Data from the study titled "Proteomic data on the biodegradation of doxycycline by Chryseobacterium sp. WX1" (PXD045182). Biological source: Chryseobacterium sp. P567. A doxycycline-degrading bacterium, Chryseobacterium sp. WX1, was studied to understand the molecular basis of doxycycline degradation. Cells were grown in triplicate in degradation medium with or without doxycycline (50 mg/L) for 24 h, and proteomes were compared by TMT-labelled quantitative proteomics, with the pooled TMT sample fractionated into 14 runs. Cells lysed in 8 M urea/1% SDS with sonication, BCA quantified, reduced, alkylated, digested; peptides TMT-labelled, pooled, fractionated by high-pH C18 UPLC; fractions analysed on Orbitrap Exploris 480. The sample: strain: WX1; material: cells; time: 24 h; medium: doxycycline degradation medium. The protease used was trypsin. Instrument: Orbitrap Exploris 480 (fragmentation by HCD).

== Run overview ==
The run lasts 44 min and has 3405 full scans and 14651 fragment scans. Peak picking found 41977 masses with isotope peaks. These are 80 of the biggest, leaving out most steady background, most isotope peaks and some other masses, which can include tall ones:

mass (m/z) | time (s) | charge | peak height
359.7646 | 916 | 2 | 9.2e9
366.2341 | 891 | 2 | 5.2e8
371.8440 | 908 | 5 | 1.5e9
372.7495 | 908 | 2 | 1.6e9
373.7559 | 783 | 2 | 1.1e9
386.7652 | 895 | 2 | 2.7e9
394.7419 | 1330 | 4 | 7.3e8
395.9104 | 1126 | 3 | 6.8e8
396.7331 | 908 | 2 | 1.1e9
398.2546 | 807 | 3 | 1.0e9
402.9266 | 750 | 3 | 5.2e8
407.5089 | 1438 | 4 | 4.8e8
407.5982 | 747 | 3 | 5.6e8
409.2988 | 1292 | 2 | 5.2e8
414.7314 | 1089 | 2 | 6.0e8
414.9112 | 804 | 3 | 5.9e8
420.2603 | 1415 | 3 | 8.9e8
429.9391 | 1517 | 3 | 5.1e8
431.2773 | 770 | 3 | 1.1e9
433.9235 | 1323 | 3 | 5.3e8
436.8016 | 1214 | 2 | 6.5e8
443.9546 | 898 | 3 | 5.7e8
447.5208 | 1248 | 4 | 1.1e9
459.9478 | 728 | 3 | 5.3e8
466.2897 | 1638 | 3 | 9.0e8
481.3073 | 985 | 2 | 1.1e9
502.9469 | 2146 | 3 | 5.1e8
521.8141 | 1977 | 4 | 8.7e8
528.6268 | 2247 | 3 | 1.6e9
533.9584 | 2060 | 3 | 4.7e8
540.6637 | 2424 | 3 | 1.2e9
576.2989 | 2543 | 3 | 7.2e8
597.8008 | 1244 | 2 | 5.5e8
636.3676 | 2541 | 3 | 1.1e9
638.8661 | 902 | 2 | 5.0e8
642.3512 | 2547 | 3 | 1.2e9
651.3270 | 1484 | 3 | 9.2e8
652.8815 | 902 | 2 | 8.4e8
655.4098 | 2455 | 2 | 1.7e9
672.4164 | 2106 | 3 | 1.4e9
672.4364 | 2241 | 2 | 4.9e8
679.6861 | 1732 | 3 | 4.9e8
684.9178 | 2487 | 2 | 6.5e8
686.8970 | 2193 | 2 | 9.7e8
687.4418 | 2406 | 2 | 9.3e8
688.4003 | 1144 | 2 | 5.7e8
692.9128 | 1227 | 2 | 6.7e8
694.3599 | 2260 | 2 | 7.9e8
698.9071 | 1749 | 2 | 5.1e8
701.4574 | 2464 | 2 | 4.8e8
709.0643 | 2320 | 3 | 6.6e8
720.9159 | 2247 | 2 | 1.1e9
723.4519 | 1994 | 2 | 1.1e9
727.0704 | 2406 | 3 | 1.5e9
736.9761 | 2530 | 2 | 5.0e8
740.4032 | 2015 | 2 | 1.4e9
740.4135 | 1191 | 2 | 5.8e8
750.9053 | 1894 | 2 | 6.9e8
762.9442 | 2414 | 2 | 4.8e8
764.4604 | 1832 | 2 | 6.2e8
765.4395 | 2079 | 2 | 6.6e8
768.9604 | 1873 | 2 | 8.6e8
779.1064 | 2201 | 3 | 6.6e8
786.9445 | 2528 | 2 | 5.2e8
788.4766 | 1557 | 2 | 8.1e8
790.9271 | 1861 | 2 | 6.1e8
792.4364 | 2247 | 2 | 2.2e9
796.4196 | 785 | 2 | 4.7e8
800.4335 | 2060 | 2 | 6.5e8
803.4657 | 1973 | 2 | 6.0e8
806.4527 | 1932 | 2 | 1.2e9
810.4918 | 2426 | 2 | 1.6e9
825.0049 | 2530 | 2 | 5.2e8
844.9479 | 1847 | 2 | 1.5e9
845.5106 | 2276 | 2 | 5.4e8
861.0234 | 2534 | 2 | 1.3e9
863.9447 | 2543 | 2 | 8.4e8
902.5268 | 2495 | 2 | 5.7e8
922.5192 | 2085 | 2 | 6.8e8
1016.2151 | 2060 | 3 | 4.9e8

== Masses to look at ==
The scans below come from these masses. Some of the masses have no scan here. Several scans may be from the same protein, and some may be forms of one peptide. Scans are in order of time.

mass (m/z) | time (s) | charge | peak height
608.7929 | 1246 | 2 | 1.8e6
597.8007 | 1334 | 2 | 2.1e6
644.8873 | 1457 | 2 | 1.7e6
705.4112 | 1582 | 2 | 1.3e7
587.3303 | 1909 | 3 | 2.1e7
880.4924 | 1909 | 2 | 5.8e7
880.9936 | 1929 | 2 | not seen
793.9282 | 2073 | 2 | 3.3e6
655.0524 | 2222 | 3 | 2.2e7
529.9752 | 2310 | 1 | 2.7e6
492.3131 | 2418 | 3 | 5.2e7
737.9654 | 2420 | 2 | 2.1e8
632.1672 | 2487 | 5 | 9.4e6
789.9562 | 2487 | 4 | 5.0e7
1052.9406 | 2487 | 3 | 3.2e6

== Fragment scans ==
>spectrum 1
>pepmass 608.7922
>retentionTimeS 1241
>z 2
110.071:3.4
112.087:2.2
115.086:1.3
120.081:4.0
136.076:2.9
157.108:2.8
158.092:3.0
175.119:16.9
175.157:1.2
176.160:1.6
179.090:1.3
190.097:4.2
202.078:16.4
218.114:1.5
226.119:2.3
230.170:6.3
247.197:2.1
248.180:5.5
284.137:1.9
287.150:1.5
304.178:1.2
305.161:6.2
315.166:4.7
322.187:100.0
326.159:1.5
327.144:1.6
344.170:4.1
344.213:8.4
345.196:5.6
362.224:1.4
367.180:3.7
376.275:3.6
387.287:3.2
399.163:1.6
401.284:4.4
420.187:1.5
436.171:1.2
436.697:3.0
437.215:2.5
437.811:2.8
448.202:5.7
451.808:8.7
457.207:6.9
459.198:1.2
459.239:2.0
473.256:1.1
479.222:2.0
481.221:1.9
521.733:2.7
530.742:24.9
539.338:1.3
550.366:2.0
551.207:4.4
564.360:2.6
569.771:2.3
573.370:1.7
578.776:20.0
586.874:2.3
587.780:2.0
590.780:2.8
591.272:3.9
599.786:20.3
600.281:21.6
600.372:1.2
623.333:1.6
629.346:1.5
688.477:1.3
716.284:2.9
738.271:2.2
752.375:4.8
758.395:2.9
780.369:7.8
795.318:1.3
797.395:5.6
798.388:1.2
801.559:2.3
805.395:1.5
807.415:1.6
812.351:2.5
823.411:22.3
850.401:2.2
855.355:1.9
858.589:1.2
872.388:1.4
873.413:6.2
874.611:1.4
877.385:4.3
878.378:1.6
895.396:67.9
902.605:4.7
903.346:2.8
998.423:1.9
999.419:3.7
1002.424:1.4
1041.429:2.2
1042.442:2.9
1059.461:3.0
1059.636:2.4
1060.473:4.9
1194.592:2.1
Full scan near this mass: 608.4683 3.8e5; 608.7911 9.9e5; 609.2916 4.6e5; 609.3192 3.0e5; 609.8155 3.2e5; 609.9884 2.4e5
Peak labels: 175.119 y1 +R, 322.187 y2 +F, 437.215 y3 +D, 872.388 y7, 436.697 y7^2, 345.196 b1 +[+229.1629]-D, 459.239 b2 +N, 629.346 b4 +AV, 780.369 b5 +E[+21.9819], 895.396 b6 +D, 157.108 y1-H2O, 158.092 y1-NH3, 304.178 y2-H2O, 305.161 y2-NH3, 420.187 y3-NH3, 855.355 y7-NH3, 877.385 b6-H2O, 878.378 b6-NH3, 752.375 a5, 599.786 precursor-H2O^2, 600.281 precursor-NH3^2, 112.087 R-NH3 immonium, 120.081 F immonium, 230.170 whole tag
Potential peptides:
#1 [+229.1629]-DNAVEDFR with a sodium ion in place of a proton (+21.982 Da) (unlocalised)	90%

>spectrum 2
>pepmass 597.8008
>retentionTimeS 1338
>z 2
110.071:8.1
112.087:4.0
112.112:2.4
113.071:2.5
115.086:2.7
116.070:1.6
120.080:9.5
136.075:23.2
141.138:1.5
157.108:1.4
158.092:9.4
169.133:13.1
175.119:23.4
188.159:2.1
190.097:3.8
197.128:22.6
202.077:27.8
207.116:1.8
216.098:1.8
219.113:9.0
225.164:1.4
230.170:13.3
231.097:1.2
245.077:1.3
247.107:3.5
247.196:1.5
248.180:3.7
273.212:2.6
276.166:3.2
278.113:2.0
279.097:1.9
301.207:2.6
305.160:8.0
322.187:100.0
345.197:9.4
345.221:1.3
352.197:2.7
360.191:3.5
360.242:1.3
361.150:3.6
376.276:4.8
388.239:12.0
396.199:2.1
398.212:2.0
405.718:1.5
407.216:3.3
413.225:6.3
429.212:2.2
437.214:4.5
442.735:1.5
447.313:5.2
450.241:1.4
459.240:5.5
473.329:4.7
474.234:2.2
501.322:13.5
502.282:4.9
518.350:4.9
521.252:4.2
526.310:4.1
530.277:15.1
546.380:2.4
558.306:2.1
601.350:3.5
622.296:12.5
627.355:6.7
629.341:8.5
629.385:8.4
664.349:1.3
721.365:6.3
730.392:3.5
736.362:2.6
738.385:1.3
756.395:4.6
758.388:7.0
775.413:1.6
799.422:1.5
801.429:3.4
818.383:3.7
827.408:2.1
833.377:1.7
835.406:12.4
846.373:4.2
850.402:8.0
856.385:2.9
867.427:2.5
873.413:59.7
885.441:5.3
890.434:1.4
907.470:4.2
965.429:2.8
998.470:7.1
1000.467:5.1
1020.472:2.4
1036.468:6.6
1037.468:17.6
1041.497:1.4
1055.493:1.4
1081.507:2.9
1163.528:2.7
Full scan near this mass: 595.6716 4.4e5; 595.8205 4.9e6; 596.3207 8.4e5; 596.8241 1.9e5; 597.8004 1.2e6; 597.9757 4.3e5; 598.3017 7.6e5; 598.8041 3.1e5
Compared with scan 1, the neutral mass is about 21.98 Da lighter. Shared peaks include that scan's b1, b2, b4, y1, y2 and y3. Moved by the same mass: scan 1's b5 to 758.388, b6 to 873.413, y7 to 850.402.
Peak labels: 175.119 y1 +R, 322.187 y2 +F, 437.214 y3 +D, 736.362 y6 +AVE, 850.402 y7 +N, 345.197 b1 +[+229.1629]-D, 459.240 b2 +N, 530.277 b3 +A, 629.341 b4 +V, 758.388 b5 +E, 873.413 b6 +D, 157.108 y1-H2O, 158.092 y1-NH3, 305.160 y2-NH3, 833.377 y7-NH3, 856.385 b6-NH3, 502.282 a3, 601.350 a4, 730.392 a5, 245.077 int ED, 112.087 R-NH3 immonium, 120.080 F immonium, 230.170 whole tag
Potential peptides:
#1 [+229.1629]-DNAVEDFR	99%

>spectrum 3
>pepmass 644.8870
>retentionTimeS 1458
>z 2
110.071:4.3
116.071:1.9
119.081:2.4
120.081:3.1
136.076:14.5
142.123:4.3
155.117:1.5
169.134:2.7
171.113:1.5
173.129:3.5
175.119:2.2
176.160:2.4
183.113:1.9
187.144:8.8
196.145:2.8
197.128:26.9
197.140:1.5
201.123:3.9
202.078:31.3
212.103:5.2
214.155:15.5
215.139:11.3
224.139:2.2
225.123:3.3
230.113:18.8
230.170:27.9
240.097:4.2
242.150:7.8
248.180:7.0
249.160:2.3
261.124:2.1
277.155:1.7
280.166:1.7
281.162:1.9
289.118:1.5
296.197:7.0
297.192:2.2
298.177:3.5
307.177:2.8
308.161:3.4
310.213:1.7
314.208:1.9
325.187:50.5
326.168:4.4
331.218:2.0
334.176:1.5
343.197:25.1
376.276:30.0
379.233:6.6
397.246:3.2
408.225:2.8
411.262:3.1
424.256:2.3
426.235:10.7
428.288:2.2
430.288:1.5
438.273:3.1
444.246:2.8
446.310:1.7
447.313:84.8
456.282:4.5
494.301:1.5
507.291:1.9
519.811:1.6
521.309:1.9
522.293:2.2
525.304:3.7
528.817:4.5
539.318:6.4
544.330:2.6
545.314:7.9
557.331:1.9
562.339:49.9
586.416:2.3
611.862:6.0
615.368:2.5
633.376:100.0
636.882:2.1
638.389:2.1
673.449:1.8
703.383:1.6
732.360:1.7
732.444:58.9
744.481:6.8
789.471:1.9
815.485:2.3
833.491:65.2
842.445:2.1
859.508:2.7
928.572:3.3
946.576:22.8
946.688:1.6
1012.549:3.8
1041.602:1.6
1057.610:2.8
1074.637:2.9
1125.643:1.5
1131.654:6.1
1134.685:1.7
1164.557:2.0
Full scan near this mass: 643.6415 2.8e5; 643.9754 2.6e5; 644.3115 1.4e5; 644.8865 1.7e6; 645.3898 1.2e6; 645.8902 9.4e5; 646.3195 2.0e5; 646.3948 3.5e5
Peak labels: 376.276 y1 +K[+229.1629], 447.313 y2 +A, 562.339 y3 +D, 633.376 y4 +A, 732.444 y5 +V, 833.491 y6 +T, 946.576 y7 +L, 1074.637 y8 +Q, 215.139 b2 +LT, 343.197 b3 +Q, 456.282 b4 +L, 557.331 b5 +T, 430.288 y2-NH3, 544.330 y3-H2O, 545.314 y3-NH3, 615.368 y4-H2O, 815.485 y6-H2O, 928.572 y7-H2O, 1057.610 y8-NH3, 528.817 y8-H2O^2, 197.128 b2-H2O, 325.187 b3-H2O, 326.168 b3-NH3, 438.273 b4-H2O, 539.318 b5-H2O, 638.389 b6-H2O, 187.144 a2, 428.288 a4, 171.113 int VA, 173.129 int TV-CO, 183.113 int TV-H2O, 201.123 int TV, 212.103 int TQ-H2O, 214.155 int QL-CO, 230.113 int TQ, 242.150 int QL, 296.197 int LTV-H2O, 314.208 int LTV, 444.246 int TQLT, 230.170 whole tag
Potential peptides:
#1 LTQLTVADAK[+229.1629]	99%

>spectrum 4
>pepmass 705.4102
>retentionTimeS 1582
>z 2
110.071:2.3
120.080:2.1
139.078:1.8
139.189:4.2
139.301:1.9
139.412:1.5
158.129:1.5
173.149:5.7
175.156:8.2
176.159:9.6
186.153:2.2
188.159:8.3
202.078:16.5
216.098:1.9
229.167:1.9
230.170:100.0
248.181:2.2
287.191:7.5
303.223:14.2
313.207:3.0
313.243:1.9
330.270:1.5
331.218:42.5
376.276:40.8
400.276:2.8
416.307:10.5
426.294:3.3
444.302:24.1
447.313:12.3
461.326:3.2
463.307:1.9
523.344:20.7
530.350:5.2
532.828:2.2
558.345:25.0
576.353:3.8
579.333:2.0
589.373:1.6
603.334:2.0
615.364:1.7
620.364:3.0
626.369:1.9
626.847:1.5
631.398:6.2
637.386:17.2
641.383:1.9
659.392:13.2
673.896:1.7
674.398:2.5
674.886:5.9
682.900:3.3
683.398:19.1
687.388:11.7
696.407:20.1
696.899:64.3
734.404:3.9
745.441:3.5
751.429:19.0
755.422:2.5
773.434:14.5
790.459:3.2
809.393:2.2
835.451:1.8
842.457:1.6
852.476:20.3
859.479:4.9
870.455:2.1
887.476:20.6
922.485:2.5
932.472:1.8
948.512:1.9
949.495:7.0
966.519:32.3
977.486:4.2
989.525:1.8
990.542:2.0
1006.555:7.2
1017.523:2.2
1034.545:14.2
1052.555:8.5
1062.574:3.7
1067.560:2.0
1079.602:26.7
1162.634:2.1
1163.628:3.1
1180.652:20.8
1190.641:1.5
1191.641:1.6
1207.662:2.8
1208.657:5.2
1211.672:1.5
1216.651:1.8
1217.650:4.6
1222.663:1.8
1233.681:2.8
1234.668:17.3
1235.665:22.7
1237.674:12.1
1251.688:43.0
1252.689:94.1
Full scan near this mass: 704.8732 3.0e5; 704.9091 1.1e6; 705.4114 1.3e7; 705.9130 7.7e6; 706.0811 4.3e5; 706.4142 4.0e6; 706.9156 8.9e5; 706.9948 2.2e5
Peak labels: 376.276 y1 +K[+229.1629], 523.344 y2 +F, 637.386 y3 +N, 751.429 y4 +N, 852.476 y5 +T, 966.519 y6 +N, 1079.602 y7 +L, 331.218 b1 +[+229.1629]-T, 444.302 b2 +L, 558.345 b3 +N, 659.392 b4 +T, 773.434 b5 +N, 887.476 b6 +N, 1034.545 b7 +F, 620.364 y3-NH3, 734.404 y4-NH3, 835.451 y5-NH3, 948.512 y6-H2O, 949.495 y6-NH3, 1062.574 y7-NH3, 426.294 b2-H2O, 641.383 b4-H2O, 755.422 b5-H2O, 870.455 b6-NH3, 1017.523 b7-NH3, 303.223 a1, 416.307 a2, 530.350 a3, 631.398 a4, 745.441 a5, 859.479 a6, 1006.555 a7, 696.407 precursor-H2O^2, 696.899 precursor-NH3^2, 216.098 int NT, 120.080 F immonium, 230.170 whole tag
Potential peptides:
#1 [+229.1629]-TLNTNNFK[+229.1629]	99%

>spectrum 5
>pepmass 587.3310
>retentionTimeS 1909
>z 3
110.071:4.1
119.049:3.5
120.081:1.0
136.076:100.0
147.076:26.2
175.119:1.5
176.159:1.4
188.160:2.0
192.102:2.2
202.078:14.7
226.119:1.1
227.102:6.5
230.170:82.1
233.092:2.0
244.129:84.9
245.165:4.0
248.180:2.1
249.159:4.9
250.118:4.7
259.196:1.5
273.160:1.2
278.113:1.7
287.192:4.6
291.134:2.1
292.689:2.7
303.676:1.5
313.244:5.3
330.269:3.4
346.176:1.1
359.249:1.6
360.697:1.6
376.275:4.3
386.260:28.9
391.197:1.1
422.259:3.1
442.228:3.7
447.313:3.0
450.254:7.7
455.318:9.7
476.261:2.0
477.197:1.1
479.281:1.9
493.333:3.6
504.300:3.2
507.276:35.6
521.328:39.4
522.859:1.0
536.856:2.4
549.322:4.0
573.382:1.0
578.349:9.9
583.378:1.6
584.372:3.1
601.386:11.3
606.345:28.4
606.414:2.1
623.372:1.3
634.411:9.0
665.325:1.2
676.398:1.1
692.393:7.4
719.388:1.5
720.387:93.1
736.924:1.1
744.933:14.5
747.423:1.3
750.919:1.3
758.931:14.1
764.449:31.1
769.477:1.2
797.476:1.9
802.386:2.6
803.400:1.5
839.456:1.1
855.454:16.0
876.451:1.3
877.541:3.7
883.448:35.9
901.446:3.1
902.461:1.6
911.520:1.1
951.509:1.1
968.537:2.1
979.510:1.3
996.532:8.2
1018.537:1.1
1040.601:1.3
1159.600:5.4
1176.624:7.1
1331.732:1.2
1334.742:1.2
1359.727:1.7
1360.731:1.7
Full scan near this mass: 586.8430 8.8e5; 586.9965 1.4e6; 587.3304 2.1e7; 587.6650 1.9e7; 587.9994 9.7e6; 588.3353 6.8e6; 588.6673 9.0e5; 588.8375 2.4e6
Peak labels: 147.076 y1 +Q, 244.129 y2 +P, 601.386 y3 +K[+229.1629], 764.449 y4 +Y, 877.541 y5 +I, 1040.601 y6 +Y, 287.192 b1 +[+229.1629]-G, 450.254 b2 +Y, 507.276 b3 +G, 606.345 b4 +V, 720.387 b5 +N, 883.448 b6 +Y, 996.532 b7 +I, 1159.600 b8 +Y, 758.931 b9^2 +K[+229.1629], 226.119 y2-H2O, 227.102 y2-NH3, 583.378 y3-H2O, 747.423 y4-NH3, 979.510 b7-NH3, 259.196 a1, 422.259 a2, 479.281 a3, 578.349 a4, 692.393 a5, 855.454 a6, 968.537 a7, 250.118 int NY-CO, 278.113 int NY, 391.197 int NYI, 455.318 int K[+229.1629]P, 493.333 int YK[+229.1629]-CO, 521.328 int YK[+229.1629], 634.411 int IYK[+229.1629], 797.476 int YIYK[+229.1629], 136.076 Y immonium, 230.170 whole tag
Potential peptides:
#1 [+229.1629]-GYGVNYIYK[+229.1629]PQ	99%

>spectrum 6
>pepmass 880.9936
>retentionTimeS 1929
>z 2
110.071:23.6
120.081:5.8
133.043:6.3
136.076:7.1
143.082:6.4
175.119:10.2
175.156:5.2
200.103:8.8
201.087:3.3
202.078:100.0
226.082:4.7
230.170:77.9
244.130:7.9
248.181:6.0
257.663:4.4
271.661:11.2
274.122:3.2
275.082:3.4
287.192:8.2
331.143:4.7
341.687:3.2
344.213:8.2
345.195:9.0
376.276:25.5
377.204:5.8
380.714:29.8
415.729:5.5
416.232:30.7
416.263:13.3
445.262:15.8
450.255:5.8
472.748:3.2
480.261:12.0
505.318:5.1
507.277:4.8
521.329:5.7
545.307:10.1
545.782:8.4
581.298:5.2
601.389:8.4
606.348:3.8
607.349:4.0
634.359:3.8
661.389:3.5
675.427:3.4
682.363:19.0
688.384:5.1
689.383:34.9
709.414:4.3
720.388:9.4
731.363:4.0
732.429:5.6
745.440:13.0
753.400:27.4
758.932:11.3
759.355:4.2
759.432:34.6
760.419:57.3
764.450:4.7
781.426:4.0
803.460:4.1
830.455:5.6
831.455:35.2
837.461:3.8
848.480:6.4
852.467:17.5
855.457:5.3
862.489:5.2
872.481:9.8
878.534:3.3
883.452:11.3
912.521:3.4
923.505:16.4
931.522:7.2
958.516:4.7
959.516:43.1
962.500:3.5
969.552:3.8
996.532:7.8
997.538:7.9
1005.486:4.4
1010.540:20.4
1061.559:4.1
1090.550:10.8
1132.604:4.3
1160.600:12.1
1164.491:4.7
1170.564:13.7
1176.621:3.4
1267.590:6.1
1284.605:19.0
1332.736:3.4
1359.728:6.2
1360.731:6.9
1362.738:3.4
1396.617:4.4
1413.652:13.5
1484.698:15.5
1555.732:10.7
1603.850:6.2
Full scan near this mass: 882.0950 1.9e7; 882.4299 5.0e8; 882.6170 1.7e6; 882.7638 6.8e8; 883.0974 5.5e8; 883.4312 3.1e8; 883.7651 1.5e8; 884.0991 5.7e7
Peak labels: 244.130 y2 +PQ, 601.389 y3 +K[+229.1629], 764.450 y4 +Y, 287.192 b1 +[+229.1629]-G, 450.255 b2 +Y, 507.277 b3 +G, 606.348 b4 +V, 720.388 b5 +N, 883.452 b6 +Y, 996.532 b7 +I, 758.932 b9^2 +YK[+229.1629], 855.457 a6, 136.076 Y immonium, 230.170 whole tag, 607.349 b4+i, 759.432 b9^2+i, 997.538 b7+i
Potential peptides:
#1 [+229.1629]-GYGVNYIYK[+229.1629]PQ via the M+1 peak	90%

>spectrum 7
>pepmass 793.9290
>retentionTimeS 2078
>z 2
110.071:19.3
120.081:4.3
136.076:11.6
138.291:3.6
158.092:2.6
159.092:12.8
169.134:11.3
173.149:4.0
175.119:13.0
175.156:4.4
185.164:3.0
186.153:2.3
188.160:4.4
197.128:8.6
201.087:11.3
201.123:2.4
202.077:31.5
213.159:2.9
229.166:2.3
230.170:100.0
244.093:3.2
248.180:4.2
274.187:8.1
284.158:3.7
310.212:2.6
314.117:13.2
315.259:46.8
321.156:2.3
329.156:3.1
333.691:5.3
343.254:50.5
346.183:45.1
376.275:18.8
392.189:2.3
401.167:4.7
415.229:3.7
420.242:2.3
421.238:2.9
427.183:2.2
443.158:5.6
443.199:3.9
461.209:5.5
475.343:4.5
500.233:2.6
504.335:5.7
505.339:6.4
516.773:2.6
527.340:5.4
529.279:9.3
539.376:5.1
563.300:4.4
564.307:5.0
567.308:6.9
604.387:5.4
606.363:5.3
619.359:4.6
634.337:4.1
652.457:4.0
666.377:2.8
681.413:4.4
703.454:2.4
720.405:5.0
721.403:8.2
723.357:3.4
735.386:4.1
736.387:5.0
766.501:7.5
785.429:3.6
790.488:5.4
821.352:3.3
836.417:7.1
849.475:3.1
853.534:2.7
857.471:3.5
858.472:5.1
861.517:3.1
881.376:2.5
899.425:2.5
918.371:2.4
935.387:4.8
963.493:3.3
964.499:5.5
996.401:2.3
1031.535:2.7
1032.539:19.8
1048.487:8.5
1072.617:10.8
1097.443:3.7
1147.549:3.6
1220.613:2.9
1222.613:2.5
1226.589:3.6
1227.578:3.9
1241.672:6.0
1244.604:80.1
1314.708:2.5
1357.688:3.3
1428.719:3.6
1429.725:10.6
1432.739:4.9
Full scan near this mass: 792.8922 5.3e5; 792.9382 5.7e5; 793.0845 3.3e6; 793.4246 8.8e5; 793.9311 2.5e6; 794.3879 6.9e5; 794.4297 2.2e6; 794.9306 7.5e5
Peak labels: 175.119 y1 +R, 346.183 y3 +GN, 461.209 y4 +N[+0.9840], 821.352 y7 +SLC[+57.0215], 1048.487 y9 +IN, 1147.549 y10 +V, 1244.604 y11 +P, 343.254 b1 +[+229.1629]-I, 539.376 b3 +PV, 652.457 b4 +I, 766.501 b5 +N, 853.534 b6 +S, 1241.672 b9 +LC[+57.0215]N[+0.9840], 158.092 y1-NH3, 329.156 y3-NH3, 443.199 y4-H2O, 918.371 y8-NH3, 1226.589 y11-H2O, 1227.578 y11-NH3, 315.259 a1, 310.212 int PVI, 230.170 whole tag
Potential peptides:
#1 [+229.1629]-IPVINSLC[+57.0215]N[+0.9840]GNR	99%

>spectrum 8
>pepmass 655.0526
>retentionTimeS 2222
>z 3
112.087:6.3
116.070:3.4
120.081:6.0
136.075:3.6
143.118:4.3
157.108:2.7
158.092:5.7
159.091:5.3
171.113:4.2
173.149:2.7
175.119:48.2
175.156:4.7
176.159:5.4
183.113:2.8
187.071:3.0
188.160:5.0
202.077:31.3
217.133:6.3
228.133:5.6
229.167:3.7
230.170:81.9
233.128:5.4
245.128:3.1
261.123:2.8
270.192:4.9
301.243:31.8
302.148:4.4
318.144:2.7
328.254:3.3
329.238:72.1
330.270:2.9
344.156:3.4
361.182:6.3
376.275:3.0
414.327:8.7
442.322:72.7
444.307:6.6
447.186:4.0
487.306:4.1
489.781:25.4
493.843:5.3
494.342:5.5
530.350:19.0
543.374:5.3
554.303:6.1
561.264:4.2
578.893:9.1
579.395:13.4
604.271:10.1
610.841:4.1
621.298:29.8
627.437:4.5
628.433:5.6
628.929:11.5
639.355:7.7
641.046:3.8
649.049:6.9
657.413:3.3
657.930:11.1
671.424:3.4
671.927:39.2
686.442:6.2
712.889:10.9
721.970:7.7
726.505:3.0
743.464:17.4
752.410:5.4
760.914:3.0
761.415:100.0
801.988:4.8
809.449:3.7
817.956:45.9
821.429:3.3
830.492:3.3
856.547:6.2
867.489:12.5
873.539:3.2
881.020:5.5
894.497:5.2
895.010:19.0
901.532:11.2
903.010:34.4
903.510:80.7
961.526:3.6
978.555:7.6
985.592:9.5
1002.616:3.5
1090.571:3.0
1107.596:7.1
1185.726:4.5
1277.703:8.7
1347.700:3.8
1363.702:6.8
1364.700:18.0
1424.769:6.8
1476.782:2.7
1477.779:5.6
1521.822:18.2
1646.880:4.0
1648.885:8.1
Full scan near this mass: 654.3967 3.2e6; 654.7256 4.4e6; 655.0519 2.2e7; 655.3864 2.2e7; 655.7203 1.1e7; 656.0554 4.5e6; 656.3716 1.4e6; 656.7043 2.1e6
Peak labels: 175.119 y1 +R, 361.182 y3 +GE, 621.298 y5 +PY, 978.555 y6 +K[+229.1629], 489.781 y6^2, 1107.596 y7 +E, 554.303 y7^2, 610.841 y8^2 +L, 1277.703 y9 +G, 639.355 y9^2, 1424.769 y10 +F, 712.889 y10^2, 1521.822 y11 +P, 761.415 y11^2, 817.956 y12^2 +L, 329.238 b1 +[+229.1629]-V, 442.322 b2 +L, 686.442 b4 +PF, 743.464 b5 +G, 856.547 b6 +L, 985.592 b7 +E, 671.927 b8^2 +K[+229.1629], 801.988 b10^2 +PY, 830.492 b11^2 +G, 895.010 b12^2 +E, 157.108 y1-H2O, 158.092 y1-NH3, 344.156 y3-NH3, 604.271 y5-NH3, 302.148 y5-H2O^2, 961.526 y6-NH3, 1090.571 y7-NH3, 752.410 y11-H2O^2, 809.449 y12-NH3^2, 301.243 a1, 414.327 a2, 649.049 precursor-H2O^3, 143.118 int GL-CO, 171.113 int GL, 187.071 int GE, 217.133 int PF-CO, 233.128 int PY-CO, 245.128 int PF, 261.123 int PY, 318.144 int PYG, 447.186 int PYGE, 487.306 int EK[+229.1629], 657.413 int GLEK[+229.1629], 901.532 int PFGLEK[+229.1629], 112.087 R-NH3 immonium, 120.081 F immonium, 136.075 Y immonium, 230.170 whole tag
Potential peptides:
#1 [+229.1629]-VLPFGLEK[+229.1629]PYGER	99%

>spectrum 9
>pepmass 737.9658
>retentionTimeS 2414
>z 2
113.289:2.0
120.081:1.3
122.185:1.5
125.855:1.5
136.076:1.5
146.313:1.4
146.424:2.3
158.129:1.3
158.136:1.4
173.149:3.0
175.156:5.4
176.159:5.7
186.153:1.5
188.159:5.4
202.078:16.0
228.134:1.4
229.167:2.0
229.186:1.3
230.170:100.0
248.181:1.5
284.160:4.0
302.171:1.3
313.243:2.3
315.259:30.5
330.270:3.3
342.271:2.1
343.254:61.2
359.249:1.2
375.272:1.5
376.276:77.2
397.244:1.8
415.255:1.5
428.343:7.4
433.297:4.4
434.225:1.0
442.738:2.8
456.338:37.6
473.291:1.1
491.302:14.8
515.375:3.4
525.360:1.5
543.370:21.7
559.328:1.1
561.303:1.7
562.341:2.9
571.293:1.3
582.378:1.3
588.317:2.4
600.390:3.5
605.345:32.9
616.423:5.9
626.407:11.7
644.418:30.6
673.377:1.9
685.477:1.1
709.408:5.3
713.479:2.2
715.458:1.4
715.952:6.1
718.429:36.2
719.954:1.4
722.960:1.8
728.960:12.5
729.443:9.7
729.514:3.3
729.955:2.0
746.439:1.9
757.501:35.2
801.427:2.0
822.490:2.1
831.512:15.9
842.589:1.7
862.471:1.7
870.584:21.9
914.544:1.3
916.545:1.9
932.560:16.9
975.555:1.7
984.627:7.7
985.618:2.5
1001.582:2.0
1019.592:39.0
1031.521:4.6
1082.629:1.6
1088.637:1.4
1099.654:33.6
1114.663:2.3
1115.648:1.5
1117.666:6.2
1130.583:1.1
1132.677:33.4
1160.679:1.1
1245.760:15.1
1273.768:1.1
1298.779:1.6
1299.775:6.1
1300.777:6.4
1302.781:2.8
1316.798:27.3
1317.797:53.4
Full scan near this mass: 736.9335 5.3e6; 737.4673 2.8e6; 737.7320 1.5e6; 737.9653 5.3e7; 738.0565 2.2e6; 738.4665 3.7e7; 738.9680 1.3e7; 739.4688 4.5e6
Peak labels: 376.276 y1 +K[+229.1629], 491.302 y2 +D, 605.345 y3 +N, 718.429 y4 +I, 831.512 y5 +I, 932.560 y6 +T, 1019.592 y7 +S, 1132.677 y8 +L, 343.254 b1 +[+229.1629]-L, 456.338 b2 +L, 543.370 b3 +S, 644.418 b4 +T, 757.501 b5 +I, 870.584 b6 +I, 984.627 b7 +N, 1099.654 b8 +D, 359.249 y1-NH3, 473.291 y2-H2O, 588.317 y3-NH3, 914.544 y6-H2O, 1001.582 y7-H2O, 1114.663 y8-H2O, 1115.648 y8-NH3, 525.360 b3-H2O, 626.407 b4-H2O, 1082.629 b8-NH3, 315.259 a1, 428.343 a2, 515.375 a3, 616.423 a4, 842.589 a6, 728.960 precursor-H2O^2, 228.134 int IN, 284.160 int LST-H2O, 302.171 int LST, 415.255 int LSTI, 230.170 whole tag
Potential peptides:
#1 [+229.1629]-LLSTIINDK[+229.1629]	99%

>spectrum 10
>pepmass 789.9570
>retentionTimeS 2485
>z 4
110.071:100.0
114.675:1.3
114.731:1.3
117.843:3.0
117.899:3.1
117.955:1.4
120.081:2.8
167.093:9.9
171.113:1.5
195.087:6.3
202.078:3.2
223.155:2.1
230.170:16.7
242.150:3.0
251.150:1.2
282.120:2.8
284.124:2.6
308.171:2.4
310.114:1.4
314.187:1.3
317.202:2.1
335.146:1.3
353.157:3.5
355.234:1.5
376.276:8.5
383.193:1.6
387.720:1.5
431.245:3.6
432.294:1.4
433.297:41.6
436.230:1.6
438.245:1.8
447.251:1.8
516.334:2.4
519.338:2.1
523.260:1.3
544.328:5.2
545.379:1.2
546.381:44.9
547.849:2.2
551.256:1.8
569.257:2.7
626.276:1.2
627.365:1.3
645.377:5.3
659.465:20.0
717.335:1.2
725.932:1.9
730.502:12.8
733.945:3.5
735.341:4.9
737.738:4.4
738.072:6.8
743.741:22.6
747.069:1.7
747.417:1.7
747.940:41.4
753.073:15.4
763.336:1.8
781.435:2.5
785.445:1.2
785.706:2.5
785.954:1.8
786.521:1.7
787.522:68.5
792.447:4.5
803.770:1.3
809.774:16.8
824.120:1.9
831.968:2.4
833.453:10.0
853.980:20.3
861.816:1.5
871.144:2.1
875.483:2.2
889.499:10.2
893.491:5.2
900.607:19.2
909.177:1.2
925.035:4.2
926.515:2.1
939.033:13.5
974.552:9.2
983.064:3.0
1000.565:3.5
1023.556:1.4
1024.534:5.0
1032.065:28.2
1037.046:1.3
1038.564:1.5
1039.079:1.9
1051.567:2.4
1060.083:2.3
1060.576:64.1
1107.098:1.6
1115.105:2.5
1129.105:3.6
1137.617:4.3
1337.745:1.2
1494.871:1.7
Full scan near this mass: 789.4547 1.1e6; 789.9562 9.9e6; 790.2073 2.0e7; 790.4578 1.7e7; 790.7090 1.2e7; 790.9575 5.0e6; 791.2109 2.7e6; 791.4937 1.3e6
Peak labels: 376.276 y1 +K[+229.1629], 433.297 y2 +G, 546.381 y3 +L, 659.465 y4 +I, 730.502 y5 +A, 787.522 y6 +G, 900.607 y7 +I, 519.338 y8^2 +H, 547.849 y9^2 +G, 725.932 y13^2, 831.968 y15^2 +PD, 317.202 b1 +[+229.1629]-S, 431.245 b2 +N, 544.328 b3 +I, 645.377 b4 +T, 792.447 b5 +F, 893.491 b6 +T, 1024.534 b7 +M, 1137.617 b8 +I, 1494.871 b9 +K[+229.1629], 747.940 b9^2, 853.980 b11^2 +PD, 889.499 b12^2 +A, 939.033 b13^2 +V, 974.552 b14^2 +A, 1032.065 b15^2 +D, 1060.576 b16^2 +G, 1129.105 b17^2 +H, 753.073 b17^3, 809.774 b19^3 +IG, 833.453 b20^3 +A, 871.144 b21^3 +I, 627.365 b4-H2O, 875.483 b6-H2O, 1023.556 b15-NH3^2, 1051.567 b16-H2O^2, 516.334 a3, 785.706 precursor-NH3^4, 167.093 int GH-CO, 171.113 int AV, 195.087 int GH, 223.155 int HI-CO, 242.150 int AVA, 251.150 int HI, 284.124 int PDA, 308.171 int GHI, 310.114 int DGH, 355.234 int IGAI, 383.193 int PDAV, 569.257 int PDAVAD, 110.071 H immonium, 120.081 F immonium, 230.170 whole tag, 785.954 precursor-NH3^4+i
Potential peptides:
#1 [+229.1629]-SNITFTMIK[+229.1629]PDAVADGHIGAILGK[+229.1629]	99%

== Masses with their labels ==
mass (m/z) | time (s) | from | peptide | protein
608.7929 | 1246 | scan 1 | [+229.1629]-DNAVEDFR plus a sodium ion in place of a proton (+21.982 Da), site not determined | ndk
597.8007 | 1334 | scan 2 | [+229.1629]-DNAVEDFR | ndk
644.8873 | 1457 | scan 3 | LTQLTVADAK[+229.1629] | ndk
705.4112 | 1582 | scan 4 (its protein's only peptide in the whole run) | [+229.1629]-TLNTNNFK[+229.1629] | LTA synthase family protein (A0A411DK09) (rests on one peptide)
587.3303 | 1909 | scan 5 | [+229.1629]-GYGVNYIYK[+229.1629]PQ | DUF4595 domain-containing protein (A0A411DR71)
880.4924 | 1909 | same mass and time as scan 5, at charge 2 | [+229.1629]-GYGVNYIYK[+229.1629]PQ | DUF4595 domain-containing protein (A0A411DR71)
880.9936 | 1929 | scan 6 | [+229.1629]-GYGVNYIYK[+229.1629]PQ via the M+1 peak | DUF4595 domain-containing protein (A0A411DR71)
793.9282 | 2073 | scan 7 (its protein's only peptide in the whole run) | [+229.1629]-IPVINSLC[+57.0215]N[+0.9840]GNR | Transcriptional regulator (A0A411DM49) (rests on one peptide)
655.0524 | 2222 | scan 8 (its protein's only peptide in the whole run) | [+229.1629]-VLPFGLEK[+229.1629]PYGER | Molecular chaperone DnaJ (A0A0N0ZW90) (rests on one peptide)
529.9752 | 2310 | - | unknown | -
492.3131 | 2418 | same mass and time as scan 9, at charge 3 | [+229.1629]-LLSTIINDK[+229.1629] | DUF4595 domain-containing protein (A0A411DR71)
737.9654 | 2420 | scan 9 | [+229.1629]-LLSTIINDK[+229.1629] | DUF4595 domain-containing protein (A0A411DR71)
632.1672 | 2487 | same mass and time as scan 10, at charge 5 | [+229.1629]-SNITFTMIK[+229.1629]PDAVADGHIGAILGK[+229.1629] | ndk
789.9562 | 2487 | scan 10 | [+229.1629]-SNITFTMIK[+229.1629]PDAVADGHIGAILGK[+229.1629] | ndk
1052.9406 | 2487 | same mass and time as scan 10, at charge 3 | [+229.1629]-SNITFTMIK[+229.1629]PDAVADGHIGAILGK[+229.1629] | ndk

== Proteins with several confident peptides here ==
- Scans 1, 2, 3 and 10: 3 peptides of Nucleoside diphosphate kinase (ndk, A0A0N0IW66, Chryseobacterium indologenes). These scans cover residues 2-25, 38-47 and 79-86 of its 138 residues.
- Scans 5, 6 and 9: 2 peptides of DUF4595 domain-containing protein (EU348_17445, A0A411DR71, Chryseobacterium indologenes). These scans cover residues 249-257 and 300-310 of its 310 residues.